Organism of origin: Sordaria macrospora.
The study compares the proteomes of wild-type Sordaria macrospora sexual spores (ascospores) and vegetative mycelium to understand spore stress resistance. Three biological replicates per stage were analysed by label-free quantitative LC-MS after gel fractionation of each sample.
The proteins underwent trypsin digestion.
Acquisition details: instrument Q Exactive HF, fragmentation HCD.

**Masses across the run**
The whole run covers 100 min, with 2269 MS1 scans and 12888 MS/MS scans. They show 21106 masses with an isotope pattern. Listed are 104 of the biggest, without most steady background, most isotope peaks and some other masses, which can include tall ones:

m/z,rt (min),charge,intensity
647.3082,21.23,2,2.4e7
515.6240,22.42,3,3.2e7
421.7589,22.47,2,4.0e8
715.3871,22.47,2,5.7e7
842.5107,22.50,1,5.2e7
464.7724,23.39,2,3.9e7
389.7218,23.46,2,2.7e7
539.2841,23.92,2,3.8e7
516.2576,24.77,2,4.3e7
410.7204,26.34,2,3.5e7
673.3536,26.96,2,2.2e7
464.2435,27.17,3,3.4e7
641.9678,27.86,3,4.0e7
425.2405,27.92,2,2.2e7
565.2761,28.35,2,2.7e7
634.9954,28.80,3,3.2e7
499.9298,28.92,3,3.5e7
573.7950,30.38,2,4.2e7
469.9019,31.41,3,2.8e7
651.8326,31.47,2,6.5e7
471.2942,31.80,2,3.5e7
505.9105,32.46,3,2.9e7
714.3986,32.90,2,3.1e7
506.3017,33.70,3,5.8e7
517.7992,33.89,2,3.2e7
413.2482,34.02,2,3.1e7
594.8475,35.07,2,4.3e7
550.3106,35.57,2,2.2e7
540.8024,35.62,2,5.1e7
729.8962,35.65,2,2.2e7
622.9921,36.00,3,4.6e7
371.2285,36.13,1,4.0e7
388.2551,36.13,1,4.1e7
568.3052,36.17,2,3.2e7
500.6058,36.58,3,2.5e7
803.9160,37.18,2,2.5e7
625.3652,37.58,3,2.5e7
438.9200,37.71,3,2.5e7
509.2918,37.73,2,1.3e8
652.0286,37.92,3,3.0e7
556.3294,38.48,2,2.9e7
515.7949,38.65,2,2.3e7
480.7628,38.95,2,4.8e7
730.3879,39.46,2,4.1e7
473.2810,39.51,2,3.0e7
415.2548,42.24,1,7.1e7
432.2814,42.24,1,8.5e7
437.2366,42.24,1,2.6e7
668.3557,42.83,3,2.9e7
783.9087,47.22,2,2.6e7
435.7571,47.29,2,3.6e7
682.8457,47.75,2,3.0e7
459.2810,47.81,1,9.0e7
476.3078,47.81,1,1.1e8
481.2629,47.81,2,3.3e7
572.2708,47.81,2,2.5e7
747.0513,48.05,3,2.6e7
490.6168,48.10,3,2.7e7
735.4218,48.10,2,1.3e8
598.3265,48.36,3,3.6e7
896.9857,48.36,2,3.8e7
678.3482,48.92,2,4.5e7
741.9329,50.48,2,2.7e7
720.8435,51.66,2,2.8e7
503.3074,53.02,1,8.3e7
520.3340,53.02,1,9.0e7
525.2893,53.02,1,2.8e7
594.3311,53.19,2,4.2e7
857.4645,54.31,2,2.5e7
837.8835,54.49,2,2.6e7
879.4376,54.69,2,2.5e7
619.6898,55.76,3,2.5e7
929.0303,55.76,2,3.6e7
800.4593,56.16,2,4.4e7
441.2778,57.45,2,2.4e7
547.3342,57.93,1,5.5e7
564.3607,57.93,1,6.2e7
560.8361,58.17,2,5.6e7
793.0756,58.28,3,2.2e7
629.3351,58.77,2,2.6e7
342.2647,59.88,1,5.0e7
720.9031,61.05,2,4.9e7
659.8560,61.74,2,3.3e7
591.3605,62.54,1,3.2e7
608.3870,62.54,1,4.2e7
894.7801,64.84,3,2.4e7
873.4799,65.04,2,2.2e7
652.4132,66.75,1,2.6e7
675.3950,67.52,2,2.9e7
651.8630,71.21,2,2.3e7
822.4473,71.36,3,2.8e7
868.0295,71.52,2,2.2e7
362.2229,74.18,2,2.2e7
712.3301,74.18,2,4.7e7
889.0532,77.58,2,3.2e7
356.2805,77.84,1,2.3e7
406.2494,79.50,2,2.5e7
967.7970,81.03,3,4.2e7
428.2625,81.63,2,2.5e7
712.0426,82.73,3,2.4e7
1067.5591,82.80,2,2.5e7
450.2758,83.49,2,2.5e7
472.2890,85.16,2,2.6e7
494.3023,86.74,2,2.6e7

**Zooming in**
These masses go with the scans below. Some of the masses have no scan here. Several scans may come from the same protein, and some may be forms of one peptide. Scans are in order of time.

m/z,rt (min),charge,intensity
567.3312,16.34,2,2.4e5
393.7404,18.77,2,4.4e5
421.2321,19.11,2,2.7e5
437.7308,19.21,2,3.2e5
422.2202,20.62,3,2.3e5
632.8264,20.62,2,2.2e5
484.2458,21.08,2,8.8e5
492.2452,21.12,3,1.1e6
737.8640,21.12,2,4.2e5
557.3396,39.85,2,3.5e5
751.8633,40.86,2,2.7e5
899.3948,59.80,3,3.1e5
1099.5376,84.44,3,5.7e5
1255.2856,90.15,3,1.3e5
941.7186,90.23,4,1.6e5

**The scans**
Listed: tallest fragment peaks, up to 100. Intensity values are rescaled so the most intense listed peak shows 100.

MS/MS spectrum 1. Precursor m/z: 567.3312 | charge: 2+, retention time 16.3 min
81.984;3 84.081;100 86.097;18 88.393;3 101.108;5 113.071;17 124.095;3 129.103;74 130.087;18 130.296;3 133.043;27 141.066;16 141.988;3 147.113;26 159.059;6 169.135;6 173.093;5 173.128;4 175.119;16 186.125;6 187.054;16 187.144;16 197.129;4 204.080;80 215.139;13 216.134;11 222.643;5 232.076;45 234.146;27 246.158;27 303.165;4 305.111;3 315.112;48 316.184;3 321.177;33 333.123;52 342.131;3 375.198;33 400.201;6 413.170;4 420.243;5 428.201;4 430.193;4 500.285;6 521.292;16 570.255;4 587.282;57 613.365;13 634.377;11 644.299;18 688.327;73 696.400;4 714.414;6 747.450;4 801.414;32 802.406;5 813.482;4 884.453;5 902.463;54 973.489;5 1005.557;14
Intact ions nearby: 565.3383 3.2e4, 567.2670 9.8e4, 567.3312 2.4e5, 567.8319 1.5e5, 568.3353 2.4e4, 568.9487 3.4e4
Matched peaks: 84.081 -> immonium K-17 | 86.097 -> immonium L/I | 101.108 -> a1 | 129.103 -> y1-18 | 130.087 -> y1-17 | 147.113 -> y1 | 186.125 -> b2 | 216.134 -> y2-18 | 234.146 -> y2 | 303.165 -> y3-18 | 321.177 -> y3 | 420.243 -> y4 | 500.285 -> b5 | 521.292 -> y5 | 613.365 -> b6 | 634.377 -> y6 | 696.400 -> b7-18 | 714.414 -> b7 | 747.450 -> y7 | 813.482 -> b8 | 1005.557 -> y10
Match: KGNSLITVSSK
Posterior probability: 0.99
Source protein: Nitronate monooxygenase domain-containing protein (SMACR_01661, A0A8S9A171)
Probably co-isolated: C[Carbamidomethyl]ATITPDEAR (2+), giving 175.119 -> y1 | 232.076 -> b2 | 246.158 -> y2 | 333.123 -> b3 | 375.198 -> y3 | 587.282 -> y5 | 688.327 -> y6 | 801.414 -> y7 | 902.463 -> y8 | 973.489 -> y9

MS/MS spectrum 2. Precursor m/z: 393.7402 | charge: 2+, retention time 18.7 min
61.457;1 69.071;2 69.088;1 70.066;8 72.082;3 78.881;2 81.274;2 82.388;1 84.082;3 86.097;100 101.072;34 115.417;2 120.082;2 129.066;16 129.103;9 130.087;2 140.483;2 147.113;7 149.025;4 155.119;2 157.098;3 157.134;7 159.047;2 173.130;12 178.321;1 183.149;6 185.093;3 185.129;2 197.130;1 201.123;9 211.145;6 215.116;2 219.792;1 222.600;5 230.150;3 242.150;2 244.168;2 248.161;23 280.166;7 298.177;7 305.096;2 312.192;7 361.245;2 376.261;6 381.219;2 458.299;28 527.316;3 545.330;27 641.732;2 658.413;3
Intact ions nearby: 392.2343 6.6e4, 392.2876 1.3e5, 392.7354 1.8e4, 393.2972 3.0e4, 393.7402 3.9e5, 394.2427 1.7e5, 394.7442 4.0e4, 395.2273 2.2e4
Matched peaks: 70.066 -> immonium P | 84.082 -> immonium K-17 | 86.097 -> immonium L/I | 101.072 -> a2 | 129.066 -> b2 | 129.103 -> y1-18 | 130.087 -> y1-17 | 147.113 -> y1 | 157.098 -> int(SP-28) | 157.134 -> int(AI-28) | 173.130 -> int(IS-28) | 183.149 -> int(PL-28) | 185.093 -> int(SP) | 185.129 -> int(AI) | 201.123 -> int(IS) | 211.145 -> int(PL) | 230.150 -> y2-18 | 242.150 -> b3 | 248.161 -> y2 | 280.166 -> int(ISP-18) | 298.177 -> int(ISP) | 312.192 -> int(PLT) | 361.245 -> y3 | 458.299 -> y4 | 527.316 -> y5-18 | 545.330 -> y5 | 658.413 -> y6
Match: GAISPLTK
Posterior probability: 0.99
Source protein: Nitronate monooxygenase domain-containing protein (SMACR_01661, A0A8S9A171)

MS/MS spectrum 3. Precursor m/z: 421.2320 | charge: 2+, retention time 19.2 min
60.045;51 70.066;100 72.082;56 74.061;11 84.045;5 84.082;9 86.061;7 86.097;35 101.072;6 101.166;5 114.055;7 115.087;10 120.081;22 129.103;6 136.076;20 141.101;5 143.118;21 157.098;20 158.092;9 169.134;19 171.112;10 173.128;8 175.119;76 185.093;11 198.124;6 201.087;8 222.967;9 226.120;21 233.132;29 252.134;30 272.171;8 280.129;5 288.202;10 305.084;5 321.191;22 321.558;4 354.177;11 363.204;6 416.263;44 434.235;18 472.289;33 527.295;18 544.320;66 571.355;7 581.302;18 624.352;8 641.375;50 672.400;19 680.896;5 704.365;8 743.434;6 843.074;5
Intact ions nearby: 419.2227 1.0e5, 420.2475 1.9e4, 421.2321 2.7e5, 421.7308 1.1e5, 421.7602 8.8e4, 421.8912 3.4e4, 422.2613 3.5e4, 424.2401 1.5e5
Matched peaks: 60.045 -> immonium S | 70.066 -> immonium P | 84.045 -> immonium Q-17 | 86.061 -> a1 | 86.097 -> immonium L/I | 101.072 -> immonium Q | 114.055 -> b1 | 157.098 -> int(SP-28) | 158.092 -> y1-17 | 175.119 -> y1 | 185.093 -> int(SP) | 198.124 -> int(PQ-28) | 201.087 -> b2 | 226.120 -> int(PQ) | 280.129 -> b3-18 | 288.202 -> y2 | 321.191 -> y5(2+) | 354.177 -> int(PQQ) | 416.263 -> y3 | 527.295 -> y4-17 | 544.320 -> y4 | 624.352 -> y5-17 | 641.375 -> y5
Match: [Acetyl]-ASPQQIR
Posterior probability: 0.99
Source protein: Nitronate monooxygenase domain-containing protein (SMACR_01661, A0A8S9A171)

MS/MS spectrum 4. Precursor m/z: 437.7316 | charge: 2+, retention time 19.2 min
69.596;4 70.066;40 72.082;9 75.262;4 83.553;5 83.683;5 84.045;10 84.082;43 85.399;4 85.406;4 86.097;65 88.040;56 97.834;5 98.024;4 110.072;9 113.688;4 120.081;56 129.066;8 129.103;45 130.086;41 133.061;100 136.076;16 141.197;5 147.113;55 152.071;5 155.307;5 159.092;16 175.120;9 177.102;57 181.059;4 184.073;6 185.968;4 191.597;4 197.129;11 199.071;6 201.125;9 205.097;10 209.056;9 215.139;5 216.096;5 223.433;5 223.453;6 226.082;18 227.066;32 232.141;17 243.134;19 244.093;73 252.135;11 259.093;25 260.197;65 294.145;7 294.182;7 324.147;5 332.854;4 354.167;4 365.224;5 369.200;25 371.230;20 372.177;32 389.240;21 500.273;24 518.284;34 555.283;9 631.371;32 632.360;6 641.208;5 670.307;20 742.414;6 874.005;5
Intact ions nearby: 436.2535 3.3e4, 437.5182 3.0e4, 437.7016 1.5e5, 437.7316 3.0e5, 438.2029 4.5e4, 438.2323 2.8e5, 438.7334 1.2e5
Matched peaks: 84.045 -> immonium E-18 | 84.082 -> immonium K-17 | 86.097 -> immonium L/I | 88.040 -> a1 | 129.103 -> y1-18 | 130.086 -> y1-17 | 147.113 -> y1 | 215.139 -> int(IE-28) | 216.096 -> a2 | 226.082 -> b2-18 | 227.066 -> b2-17 | 243.134 -> int(IE) | 244.093 -> b2 | 259.093 -> int(EE) | 260.197 -> y2 | 354.167 -> int(IEE-18) | 371.230 -> y3-18 | 372.177 -> int(IEE) | 389.240 -> y3 | 500.273 -> y4-18 | 518.284 -> y4 | 631.371 -> y5
Match: DQIEELK
Posterior probability: 0.99
Source protein: Nitronate monooxygenase domain-containing protein (SMACR_01661, A0A8S9A171)

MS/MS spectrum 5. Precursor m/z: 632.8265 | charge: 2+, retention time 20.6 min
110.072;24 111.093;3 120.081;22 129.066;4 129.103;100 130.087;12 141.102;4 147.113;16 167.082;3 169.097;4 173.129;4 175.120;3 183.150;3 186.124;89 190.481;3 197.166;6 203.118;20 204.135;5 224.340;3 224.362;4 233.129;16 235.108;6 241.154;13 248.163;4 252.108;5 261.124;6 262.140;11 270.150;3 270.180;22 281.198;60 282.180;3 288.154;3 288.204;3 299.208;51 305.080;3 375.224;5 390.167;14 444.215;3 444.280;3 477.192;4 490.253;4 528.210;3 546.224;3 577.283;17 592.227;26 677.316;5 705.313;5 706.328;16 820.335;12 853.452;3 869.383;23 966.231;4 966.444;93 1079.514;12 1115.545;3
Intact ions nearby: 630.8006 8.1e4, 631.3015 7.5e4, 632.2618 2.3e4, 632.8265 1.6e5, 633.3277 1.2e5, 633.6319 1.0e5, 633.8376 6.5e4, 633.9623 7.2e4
Matched peaks: 129.103 -> y1-18 | 130.087 -> y1-17 | 147.113 -> y1 | 169.097 -> b2-17 | 186.124 -> b2 | 233.129 -> int(PY-28) | 261.124 -> int(PY) | 262.140 -> y2 | 281.198 -> b3-18 | 282.180 -> b3-17 | 299.208 -> b3 | 375.224 -> y3 | 390.167 -> int(PYE) | 490.253 -> y4 | 577.283 -> y5 | 592.227 -> int(PYESD) | 705.313 -> int(PYESDI) | 706.328 -> y6 | 869.383 -> y7 | 966.444 -> y8 | 1079.514 -> y9
Match: GKLPYESDIDK
Posterior probability: 0.99
Source protein: Nitronate monooxygenase domain-containing protein (SMACR_01661, A0A8S9A171)

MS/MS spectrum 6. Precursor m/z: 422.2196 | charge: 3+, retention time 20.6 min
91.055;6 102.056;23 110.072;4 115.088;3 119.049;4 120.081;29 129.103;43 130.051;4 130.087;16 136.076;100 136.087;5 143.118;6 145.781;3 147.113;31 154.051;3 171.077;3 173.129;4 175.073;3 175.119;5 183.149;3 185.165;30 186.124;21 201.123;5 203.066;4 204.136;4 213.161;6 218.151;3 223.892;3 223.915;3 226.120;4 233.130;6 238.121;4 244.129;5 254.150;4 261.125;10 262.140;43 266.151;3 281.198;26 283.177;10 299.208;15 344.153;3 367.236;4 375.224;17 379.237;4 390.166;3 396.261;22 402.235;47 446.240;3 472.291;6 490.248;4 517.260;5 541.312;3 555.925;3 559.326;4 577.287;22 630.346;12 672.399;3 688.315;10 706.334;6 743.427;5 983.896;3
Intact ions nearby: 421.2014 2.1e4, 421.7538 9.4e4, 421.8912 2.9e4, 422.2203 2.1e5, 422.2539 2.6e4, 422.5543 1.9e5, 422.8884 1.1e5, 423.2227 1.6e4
Same neutral mass as scan 5, at another charge and at about the same time. Shared peaks include that scan's b2, b3, y1, y2, y3, y4, y5 and y6.
Matched peaks: 102.056 -> immonium E | 129.103 -> y1-18 | 130.087 -> y1-17 | 136.076 -> immonium Y | 147.113 -> y1 | 175.073 -> int(SD-28) | 186.124 -> b2 | 203.066 -> int(SD) | 233.130 -> int(PY-28) | 244.129 -> y2-18 | 261.125 -> int(PY) | 262.140 -> y2 | 281.198 -> b3-18 | 299.208 -> b3 | 375.224 -> y3 | 379.237 -> b4-17 | 390.166 -> int(PYE) | 396.261 -> b4 | 490.248 -> y4 | 541.312 -> b5-18 | 559.326 -> b5 | 577.287 -> y5 | 688.315 -> y6-18 | 706.334 -> y6
Match: GKLPYESDIDK
Posterior probability: 0.99
Source protein: Nitronate monooxygenase domain-containing protein (SMACR_01661, A0A8S9A171)

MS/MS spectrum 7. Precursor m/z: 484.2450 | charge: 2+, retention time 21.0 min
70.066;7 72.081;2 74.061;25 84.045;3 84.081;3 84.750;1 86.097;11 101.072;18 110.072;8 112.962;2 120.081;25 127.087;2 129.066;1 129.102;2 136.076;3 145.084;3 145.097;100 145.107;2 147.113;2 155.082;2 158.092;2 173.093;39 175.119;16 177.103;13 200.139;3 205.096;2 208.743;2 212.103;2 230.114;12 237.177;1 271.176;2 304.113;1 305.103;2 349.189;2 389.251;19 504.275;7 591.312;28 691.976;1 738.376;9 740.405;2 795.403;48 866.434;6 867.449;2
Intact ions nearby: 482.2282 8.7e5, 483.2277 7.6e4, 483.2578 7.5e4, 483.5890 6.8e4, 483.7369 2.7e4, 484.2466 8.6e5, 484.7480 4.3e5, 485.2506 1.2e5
Matched peaks: 74.061 -> a1 | 86.097 -> immonium L/I | 101.072 -> int(AG-28) | 120.081 -> immonium F | 129.066 -> int(AG) | 145.097 -> a2 | 155.082 -> b2-18 | 158.092 -> y1-17 | 173.093 -> b2 | 175.119 -> y1 | 177.103 -> int(GF-28) | 205.096 -> int(GF) | 212.103 -> b3-18 | 230.114 -> b3 | 271.176 -> y2-17 | 304.113 -> int(SDT) | 389.251 -> y3 | 504.275 -> y4 | 591.312 -> y5 | 738.376 -> y6 | 795.403 -> y7 | 866.434 -> y8
Match: TAGFSDTIR
Posterior probability: 0.99
Source protein: Nitronate monooxygenase domain-containing protein (SMACR_01661, A0A8S9A171)

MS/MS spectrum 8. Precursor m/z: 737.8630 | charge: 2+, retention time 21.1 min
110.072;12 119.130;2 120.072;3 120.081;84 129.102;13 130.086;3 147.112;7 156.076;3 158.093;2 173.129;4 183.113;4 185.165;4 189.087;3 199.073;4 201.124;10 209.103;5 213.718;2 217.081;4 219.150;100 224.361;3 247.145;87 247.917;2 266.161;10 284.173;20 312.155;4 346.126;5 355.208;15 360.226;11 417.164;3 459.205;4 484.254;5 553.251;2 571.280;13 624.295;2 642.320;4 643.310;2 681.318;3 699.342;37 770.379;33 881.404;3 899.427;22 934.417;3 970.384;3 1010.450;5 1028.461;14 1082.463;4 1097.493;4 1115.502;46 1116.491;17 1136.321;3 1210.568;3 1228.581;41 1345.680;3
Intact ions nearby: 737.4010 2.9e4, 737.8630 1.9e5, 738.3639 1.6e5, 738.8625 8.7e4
Matched peaks: 110.072 -> immonium H | 120.081 -> immonium F | 129.102 -> y1-18 | 130.086 -> y1-17 | 147.112 -> y1 | 173.129 -> int(LS-28) | 183.113 -> int(LS-18) | 189.087 -> int(SE-28) | 199.073 -> int(SE-18) | 201.124 -> int(LS) | 209.103 -> int(AH) | 217.081 -> int(SE) | 219.150 -> a2 | 247.145 -> b2 | 266.161 -> y2-18 | 284.173 -> y2 | 346.126 -> int(SEE) | 355.208 -> y3 | 360.226 -> b3 | 417.164 -> int(SEEA) | 484.254 -> y4 | 571.280 -> y5 | 642.320 -> y6 | 681.318 -> y7-18 | 699.342 -> y7 | 770.379 -> y8 | 881.404 -> y9-18 | 899.427 -> y9 | 1010.450 -> y10-18 | 1028.461 -> y10 | 1097.493 -> y11-18 | 1115.502 -> y11 | 1210.568 -> y12-18 | 1228.581 -> y12
Match: FVLSEEAGASEAHK
Posterior probability: 0.99
Source protein: Nitronate monooxygenase domain-containing protein (SMACR_01661, A0A8S9A171)

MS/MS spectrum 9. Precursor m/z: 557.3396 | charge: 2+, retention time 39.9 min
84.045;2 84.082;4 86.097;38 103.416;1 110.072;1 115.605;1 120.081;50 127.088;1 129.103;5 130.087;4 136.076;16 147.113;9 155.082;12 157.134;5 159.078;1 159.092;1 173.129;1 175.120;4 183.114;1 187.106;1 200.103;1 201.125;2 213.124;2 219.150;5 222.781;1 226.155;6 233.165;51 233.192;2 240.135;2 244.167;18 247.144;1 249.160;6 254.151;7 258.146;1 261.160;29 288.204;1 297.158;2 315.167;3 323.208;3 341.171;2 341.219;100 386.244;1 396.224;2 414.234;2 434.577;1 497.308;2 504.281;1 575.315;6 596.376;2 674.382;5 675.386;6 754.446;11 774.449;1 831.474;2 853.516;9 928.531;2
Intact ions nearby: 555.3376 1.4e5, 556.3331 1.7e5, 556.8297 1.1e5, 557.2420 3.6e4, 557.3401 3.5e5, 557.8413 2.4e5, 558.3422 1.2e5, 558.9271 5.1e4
Matched peaks: 84.082 -> immonium K-17 | 86.097 -> immonium L/I | 120.081 -> immonium F | 129.103 -> y1-18 | 130.087 -> y1-17 | 147.113 -> y1 | 159.078 -> int(SA) | 187.106 -> int(VS) | 219.150 -> int(FV-28) | 226.155 -> y2-18 | 233.165 -> a2 | 240.135 -> int(VSA-18) | 244.167 -> y2 | 247.144 -> int(FV) | 249.160 -> y5(2+) | 254.151 -> int(GVP) | 258.146 -> int(VSA) | 261.160 -> b2 | 315.167 -> int(SAVG) | 323.208 -> y3-18 | 341.219 -> y3 | 497.308 -> y5 | 596.376 -> y6 | 674.382 -> b7 | 754.446 -> y8 | 853.516 -> y9
Match: LFVSAVGVPPK
Posterior probability: 0.99
Source protein: Nitronate monooxygenase domain-containing protein (SMACR_01661, A0A8S9A171)

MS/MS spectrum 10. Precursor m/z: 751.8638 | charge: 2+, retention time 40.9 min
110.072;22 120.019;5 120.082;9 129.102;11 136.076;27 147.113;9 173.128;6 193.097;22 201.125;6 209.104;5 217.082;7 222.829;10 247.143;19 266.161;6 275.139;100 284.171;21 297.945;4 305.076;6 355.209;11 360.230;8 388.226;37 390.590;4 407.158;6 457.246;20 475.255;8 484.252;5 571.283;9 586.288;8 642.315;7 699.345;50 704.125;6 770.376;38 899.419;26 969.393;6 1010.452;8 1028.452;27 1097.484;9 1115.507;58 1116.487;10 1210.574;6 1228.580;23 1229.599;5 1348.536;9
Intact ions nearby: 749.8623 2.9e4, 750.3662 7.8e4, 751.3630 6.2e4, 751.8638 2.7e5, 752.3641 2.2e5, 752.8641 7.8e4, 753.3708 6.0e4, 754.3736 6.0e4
Compared with scan 8, the neutral mass is about 28.00 Da heavier. Recurring here: scan 8's y5, y6, y7, y8, y9, y10, y11 and y12. Moved by the same mass: that scan's b2 to 275.139, b3 to 388.226.
Matched peaks: 110.072 -> immonium H | 120.082 -> immonium F | 129.102 -> y1-18 | 147.113 -> y1 | 173.128 -> int(LS-28) | 201.125 -> int(LS) | 209.104 -> int(AH) | 217.082 -> int(SE) | 247.143 -> a2 | 266.161 -> y2-18 | 275.139 -> b2 | 284.171 -> y2 | 355.209 -> y3 | 360.230 -> a3 | 388.226 -> b3 | 457.246 -> b4-18 | 475.255 -> b4 | 484.252 -> y4 | 571.283 -> y5 | 586.288 -> b5-18 | 642.315 -> y6 | 699.345 -> y7 | 770.376 -> y8 | 899.419 -> y9 | 1010.452 -> y10-18 | 1028.452 -> y10 | 1097.484 -> y11-18 | 1115.507 -> y11 | 1210.574 -> y12-18 | 1228.580 -> y12
Match: [Formyl]-FVLSEEAGASEAHK
Posterior probability: 0.90
Source protein: Nitronate monooxygenase domain-containing protein (SMACR_01661, A0A8S9A171)

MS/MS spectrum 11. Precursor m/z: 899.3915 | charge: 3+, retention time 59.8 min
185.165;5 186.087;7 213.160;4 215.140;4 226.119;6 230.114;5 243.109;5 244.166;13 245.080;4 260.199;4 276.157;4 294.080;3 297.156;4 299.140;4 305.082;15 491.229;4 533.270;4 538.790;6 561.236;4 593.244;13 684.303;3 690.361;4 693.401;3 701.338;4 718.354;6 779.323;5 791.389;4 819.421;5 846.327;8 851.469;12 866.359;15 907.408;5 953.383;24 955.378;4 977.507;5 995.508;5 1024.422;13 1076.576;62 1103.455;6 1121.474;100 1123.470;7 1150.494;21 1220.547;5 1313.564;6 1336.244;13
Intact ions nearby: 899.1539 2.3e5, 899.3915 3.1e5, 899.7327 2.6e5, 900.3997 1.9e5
Matched peaks: 186.087 -> b2 | 215.140 -> int(IT) | 243.109 -> b3 | 276.157 -> y2 | 491.229 -> b5 | 561.236 -> y10(2+) | 593.244 -> y5 | 690.361 -> a7 | 701.338 -> b7-17 | 718.354 -> b7 | 779.323 -> y6 | 866.359 -> y7 | 953.383 -> y8 | 1024.422 -> y9 | 1103.455 -> y19(2+) | 1121.474 -> y10 | 1150.494 -> b11 | 1220.547 -> y11 | 1313.564 -> b12
Match: NAGFTNITSEDYYVPASSWSDDEK
Posterior probability: 0.99
Source protein: S-adenosyl-L-methionine-dependent methyltransferase (SMACR_09155, A0A8S8ZG61)

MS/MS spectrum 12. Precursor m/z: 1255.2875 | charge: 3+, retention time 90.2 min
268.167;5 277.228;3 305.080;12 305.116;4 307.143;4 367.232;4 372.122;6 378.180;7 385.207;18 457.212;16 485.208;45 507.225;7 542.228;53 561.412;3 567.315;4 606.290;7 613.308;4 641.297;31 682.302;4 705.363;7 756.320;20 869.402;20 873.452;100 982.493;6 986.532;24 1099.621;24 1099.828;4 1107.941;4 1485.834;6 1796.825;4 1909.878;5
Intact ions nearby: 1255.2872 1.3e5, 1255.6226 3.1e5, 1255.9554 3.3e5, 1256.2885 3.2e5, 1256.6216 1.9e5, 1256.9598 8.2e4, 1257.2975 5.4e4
Matched peaks: 268.167 -> int(PAV) | 307.143 -> y2 | 367.232 -> int(PAVV) | 372.122 -> b3 | 378.180 -> y3 | 385.207 -> int(DLGV) | 457.212 -> a4 | 485.208 -> b4 | 507.225 -> y4 | 542.228 -> b5 | 567.315 -> int(PAVVEA) | 606.290 -> y5 | 641.297 -> b6 | 705.363 -> y6 | 756.320 -> b7 | 869.402 -> b8 | 873.452 -> y8 | 982.493 -> b9 | 986.532 -> y9 | 1099.621 -> y10 | 1485.834 -> y14
Match: C[Pyro-carbamidomethyl]LDLGVDIIC[Carbamidomethyl]AQGGEGGGHTGDIATTILIPAVVEAC[Carbamidomethyl]K
Posterior probability: 0.40
Other possibilities: none of these (prob. 0.60)
Source protein: Nitronate monooxygenase domain-containing protein (SMACR_01661, A0A8S9A171), if the peptide is right

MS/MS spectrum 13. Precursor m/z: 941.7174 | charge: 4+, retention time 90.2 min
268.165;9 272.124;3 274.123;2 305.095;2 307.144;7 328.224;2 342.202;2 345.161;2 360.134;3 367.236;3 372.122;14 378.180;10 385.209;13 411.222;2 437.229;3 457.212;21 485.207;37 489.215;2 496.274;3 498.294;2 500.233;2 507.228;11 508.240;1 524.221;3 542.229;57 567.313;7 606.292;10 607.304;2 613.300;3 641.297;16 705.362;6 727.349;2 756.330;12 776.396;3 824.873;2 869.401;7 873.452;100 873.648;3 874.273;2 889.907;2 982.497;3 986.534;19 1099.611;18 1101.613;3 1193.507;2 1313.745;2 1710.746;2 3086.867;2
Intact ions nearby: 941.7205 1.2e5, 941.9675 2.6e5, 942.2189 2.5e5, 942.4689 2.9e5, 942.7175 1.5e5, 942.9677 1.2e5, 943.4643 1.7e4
Matched peaks: 268.165 -> int(PAV) | 272.124 -> int(GVD) | 274.123 -> int(IC[Carbamidomethyl]) | 307.144 -> y2 | 328.224 -> int(TIL) | 342.202 -> int(LDL) | 345.161 -> int(IC[Carbamidomethyl]A) | 360.134 -> int(C[Carbamidomethyl]AQ) | 367.236 -> int(PAVV) | 372.122 -> b3 | 378.180 -> y3 | 385.209 -> int(DLGV) | 437.229 -> y8(2+) | 457.212 -> a4 | 485.207 -> b4 | 489.215 -> y4-18 | 496.274 -> int(PAVVE) | 507.228 -> y4 | 524.221 -> b5-18 | 542.229 -> b5 | 567.313 -> int(PAVVEA) | 606.292 -> y5 | 613.300 -> a6 | 641.297 -> b6 | 705.362 -> y6 | 756.330 -> b7 | 776.396 -> y7 | 869.401 -> b8 | 873.452 -> y8 | 982.497 -> b9 | 986.534 -> y9 | 1099.611 -> y10 | 1313.745 -> y12
Match: C[Pyro-carbamidomethyl]LDLGVDIIC[Carbamidomethyl]AQGGEGGGHTGDIATTILIPAVVEAC[Carbamidomethyl]K
Posterior probability: 0.40
Other possibilities: none of these (prob. 0.60)
Source protein: Nitronate monooxygenase domain-containing protein (SMACR_01661, A0A8S9A171), if the peptide is right

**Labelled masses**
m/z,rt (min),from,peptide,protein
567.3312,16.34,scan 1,KGNSLITVSSK,Nitronate monooxygenase domain-containing protein (A0A8S9A171)
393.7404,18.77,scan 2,GAISPLTK,Nitronate monooxygenase domain-containing protein (A0A8S9A171)
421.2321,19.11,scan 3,[Acetyl]-ASPQQIR,Nitronate monooxygenase domain-containing protein (A0A8S9A171)
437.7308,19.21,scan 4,DQIEELK,Nitronate monooxygenase domain-containing protein (A0A8S9A171)
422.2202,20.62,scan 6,GKLPYESDIDK,Nitronate monooxygenase domain-containing protein (A0A8S9A171)
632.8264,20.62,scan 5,GKLPYESDIDK,Nitronate monooxygenase domain-containing protein (A0A8S9A171)
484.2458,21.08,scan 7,TAGFSDTIR,Nitronate monooxygenase domain-containing protein (A0A8S9A171)
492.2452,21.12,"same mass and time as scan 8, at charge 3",FVLSEEAGASEAHK,Nitronate monooxygenase domain-containing protein (A0A8S9A171)
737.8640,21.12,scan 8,FVLSEEAGASEAHK,Nitronate monooxygenase domain-containing protein (A0A8S9A171)
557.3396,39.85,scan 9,LFVSAVGVPPK,Nitronate monooxygenase domain-containing protein (A0A8S9A171)
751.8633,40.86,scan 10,[Formyl]-FVLSEEAGASEAHK,Nitronate monooxygenase domain-containing protein (A0A8S9A171)
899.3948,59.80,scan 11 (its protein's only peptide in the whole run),NAGFTNITSEDYYVPASSWSDDEK,S-adenosyl-L-methionine-dependent methyltransferase (A0A8S8ZG61) (rests on one peptide)
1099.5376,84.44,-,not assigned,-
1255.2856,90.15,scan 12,C[Pyro-carbamidomethyl]LDLGVDIIC[Carbamidomethyl]AQGGEGGGHTGDIATTILIPAVVEAC[Carbamidomethyl]K (only a guess),"Nitronate monooxygenase domain-containing protein (A0A8S9A171), if the peptide is right"
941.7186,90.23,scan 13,C[Pyro-carbamidomethyl]LDLGVDIIC[Carbamidomethyl]AQGGEGGGHTGDIATTILIPAVVEAC[Carbamidomethyl]K (only a guess),"Nitronate monooxygenase domain-containing protein (A0A8S9A171), if the peptide is right"

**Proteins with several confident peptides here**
- Scans 1, 2, 3, 4, 5, 6, 7, 8, 9 and 10: 8 peptides of Nitronate monooxygenase domain-containing protein (SMACR_01661, A0A8S9A171). These scans cover residues 2-8, 59-65, 114-124, 187-194, 228-241, 246-254, 289-299 and 368-378 of its 379 residues. Scans 12 and 13 may belong here too.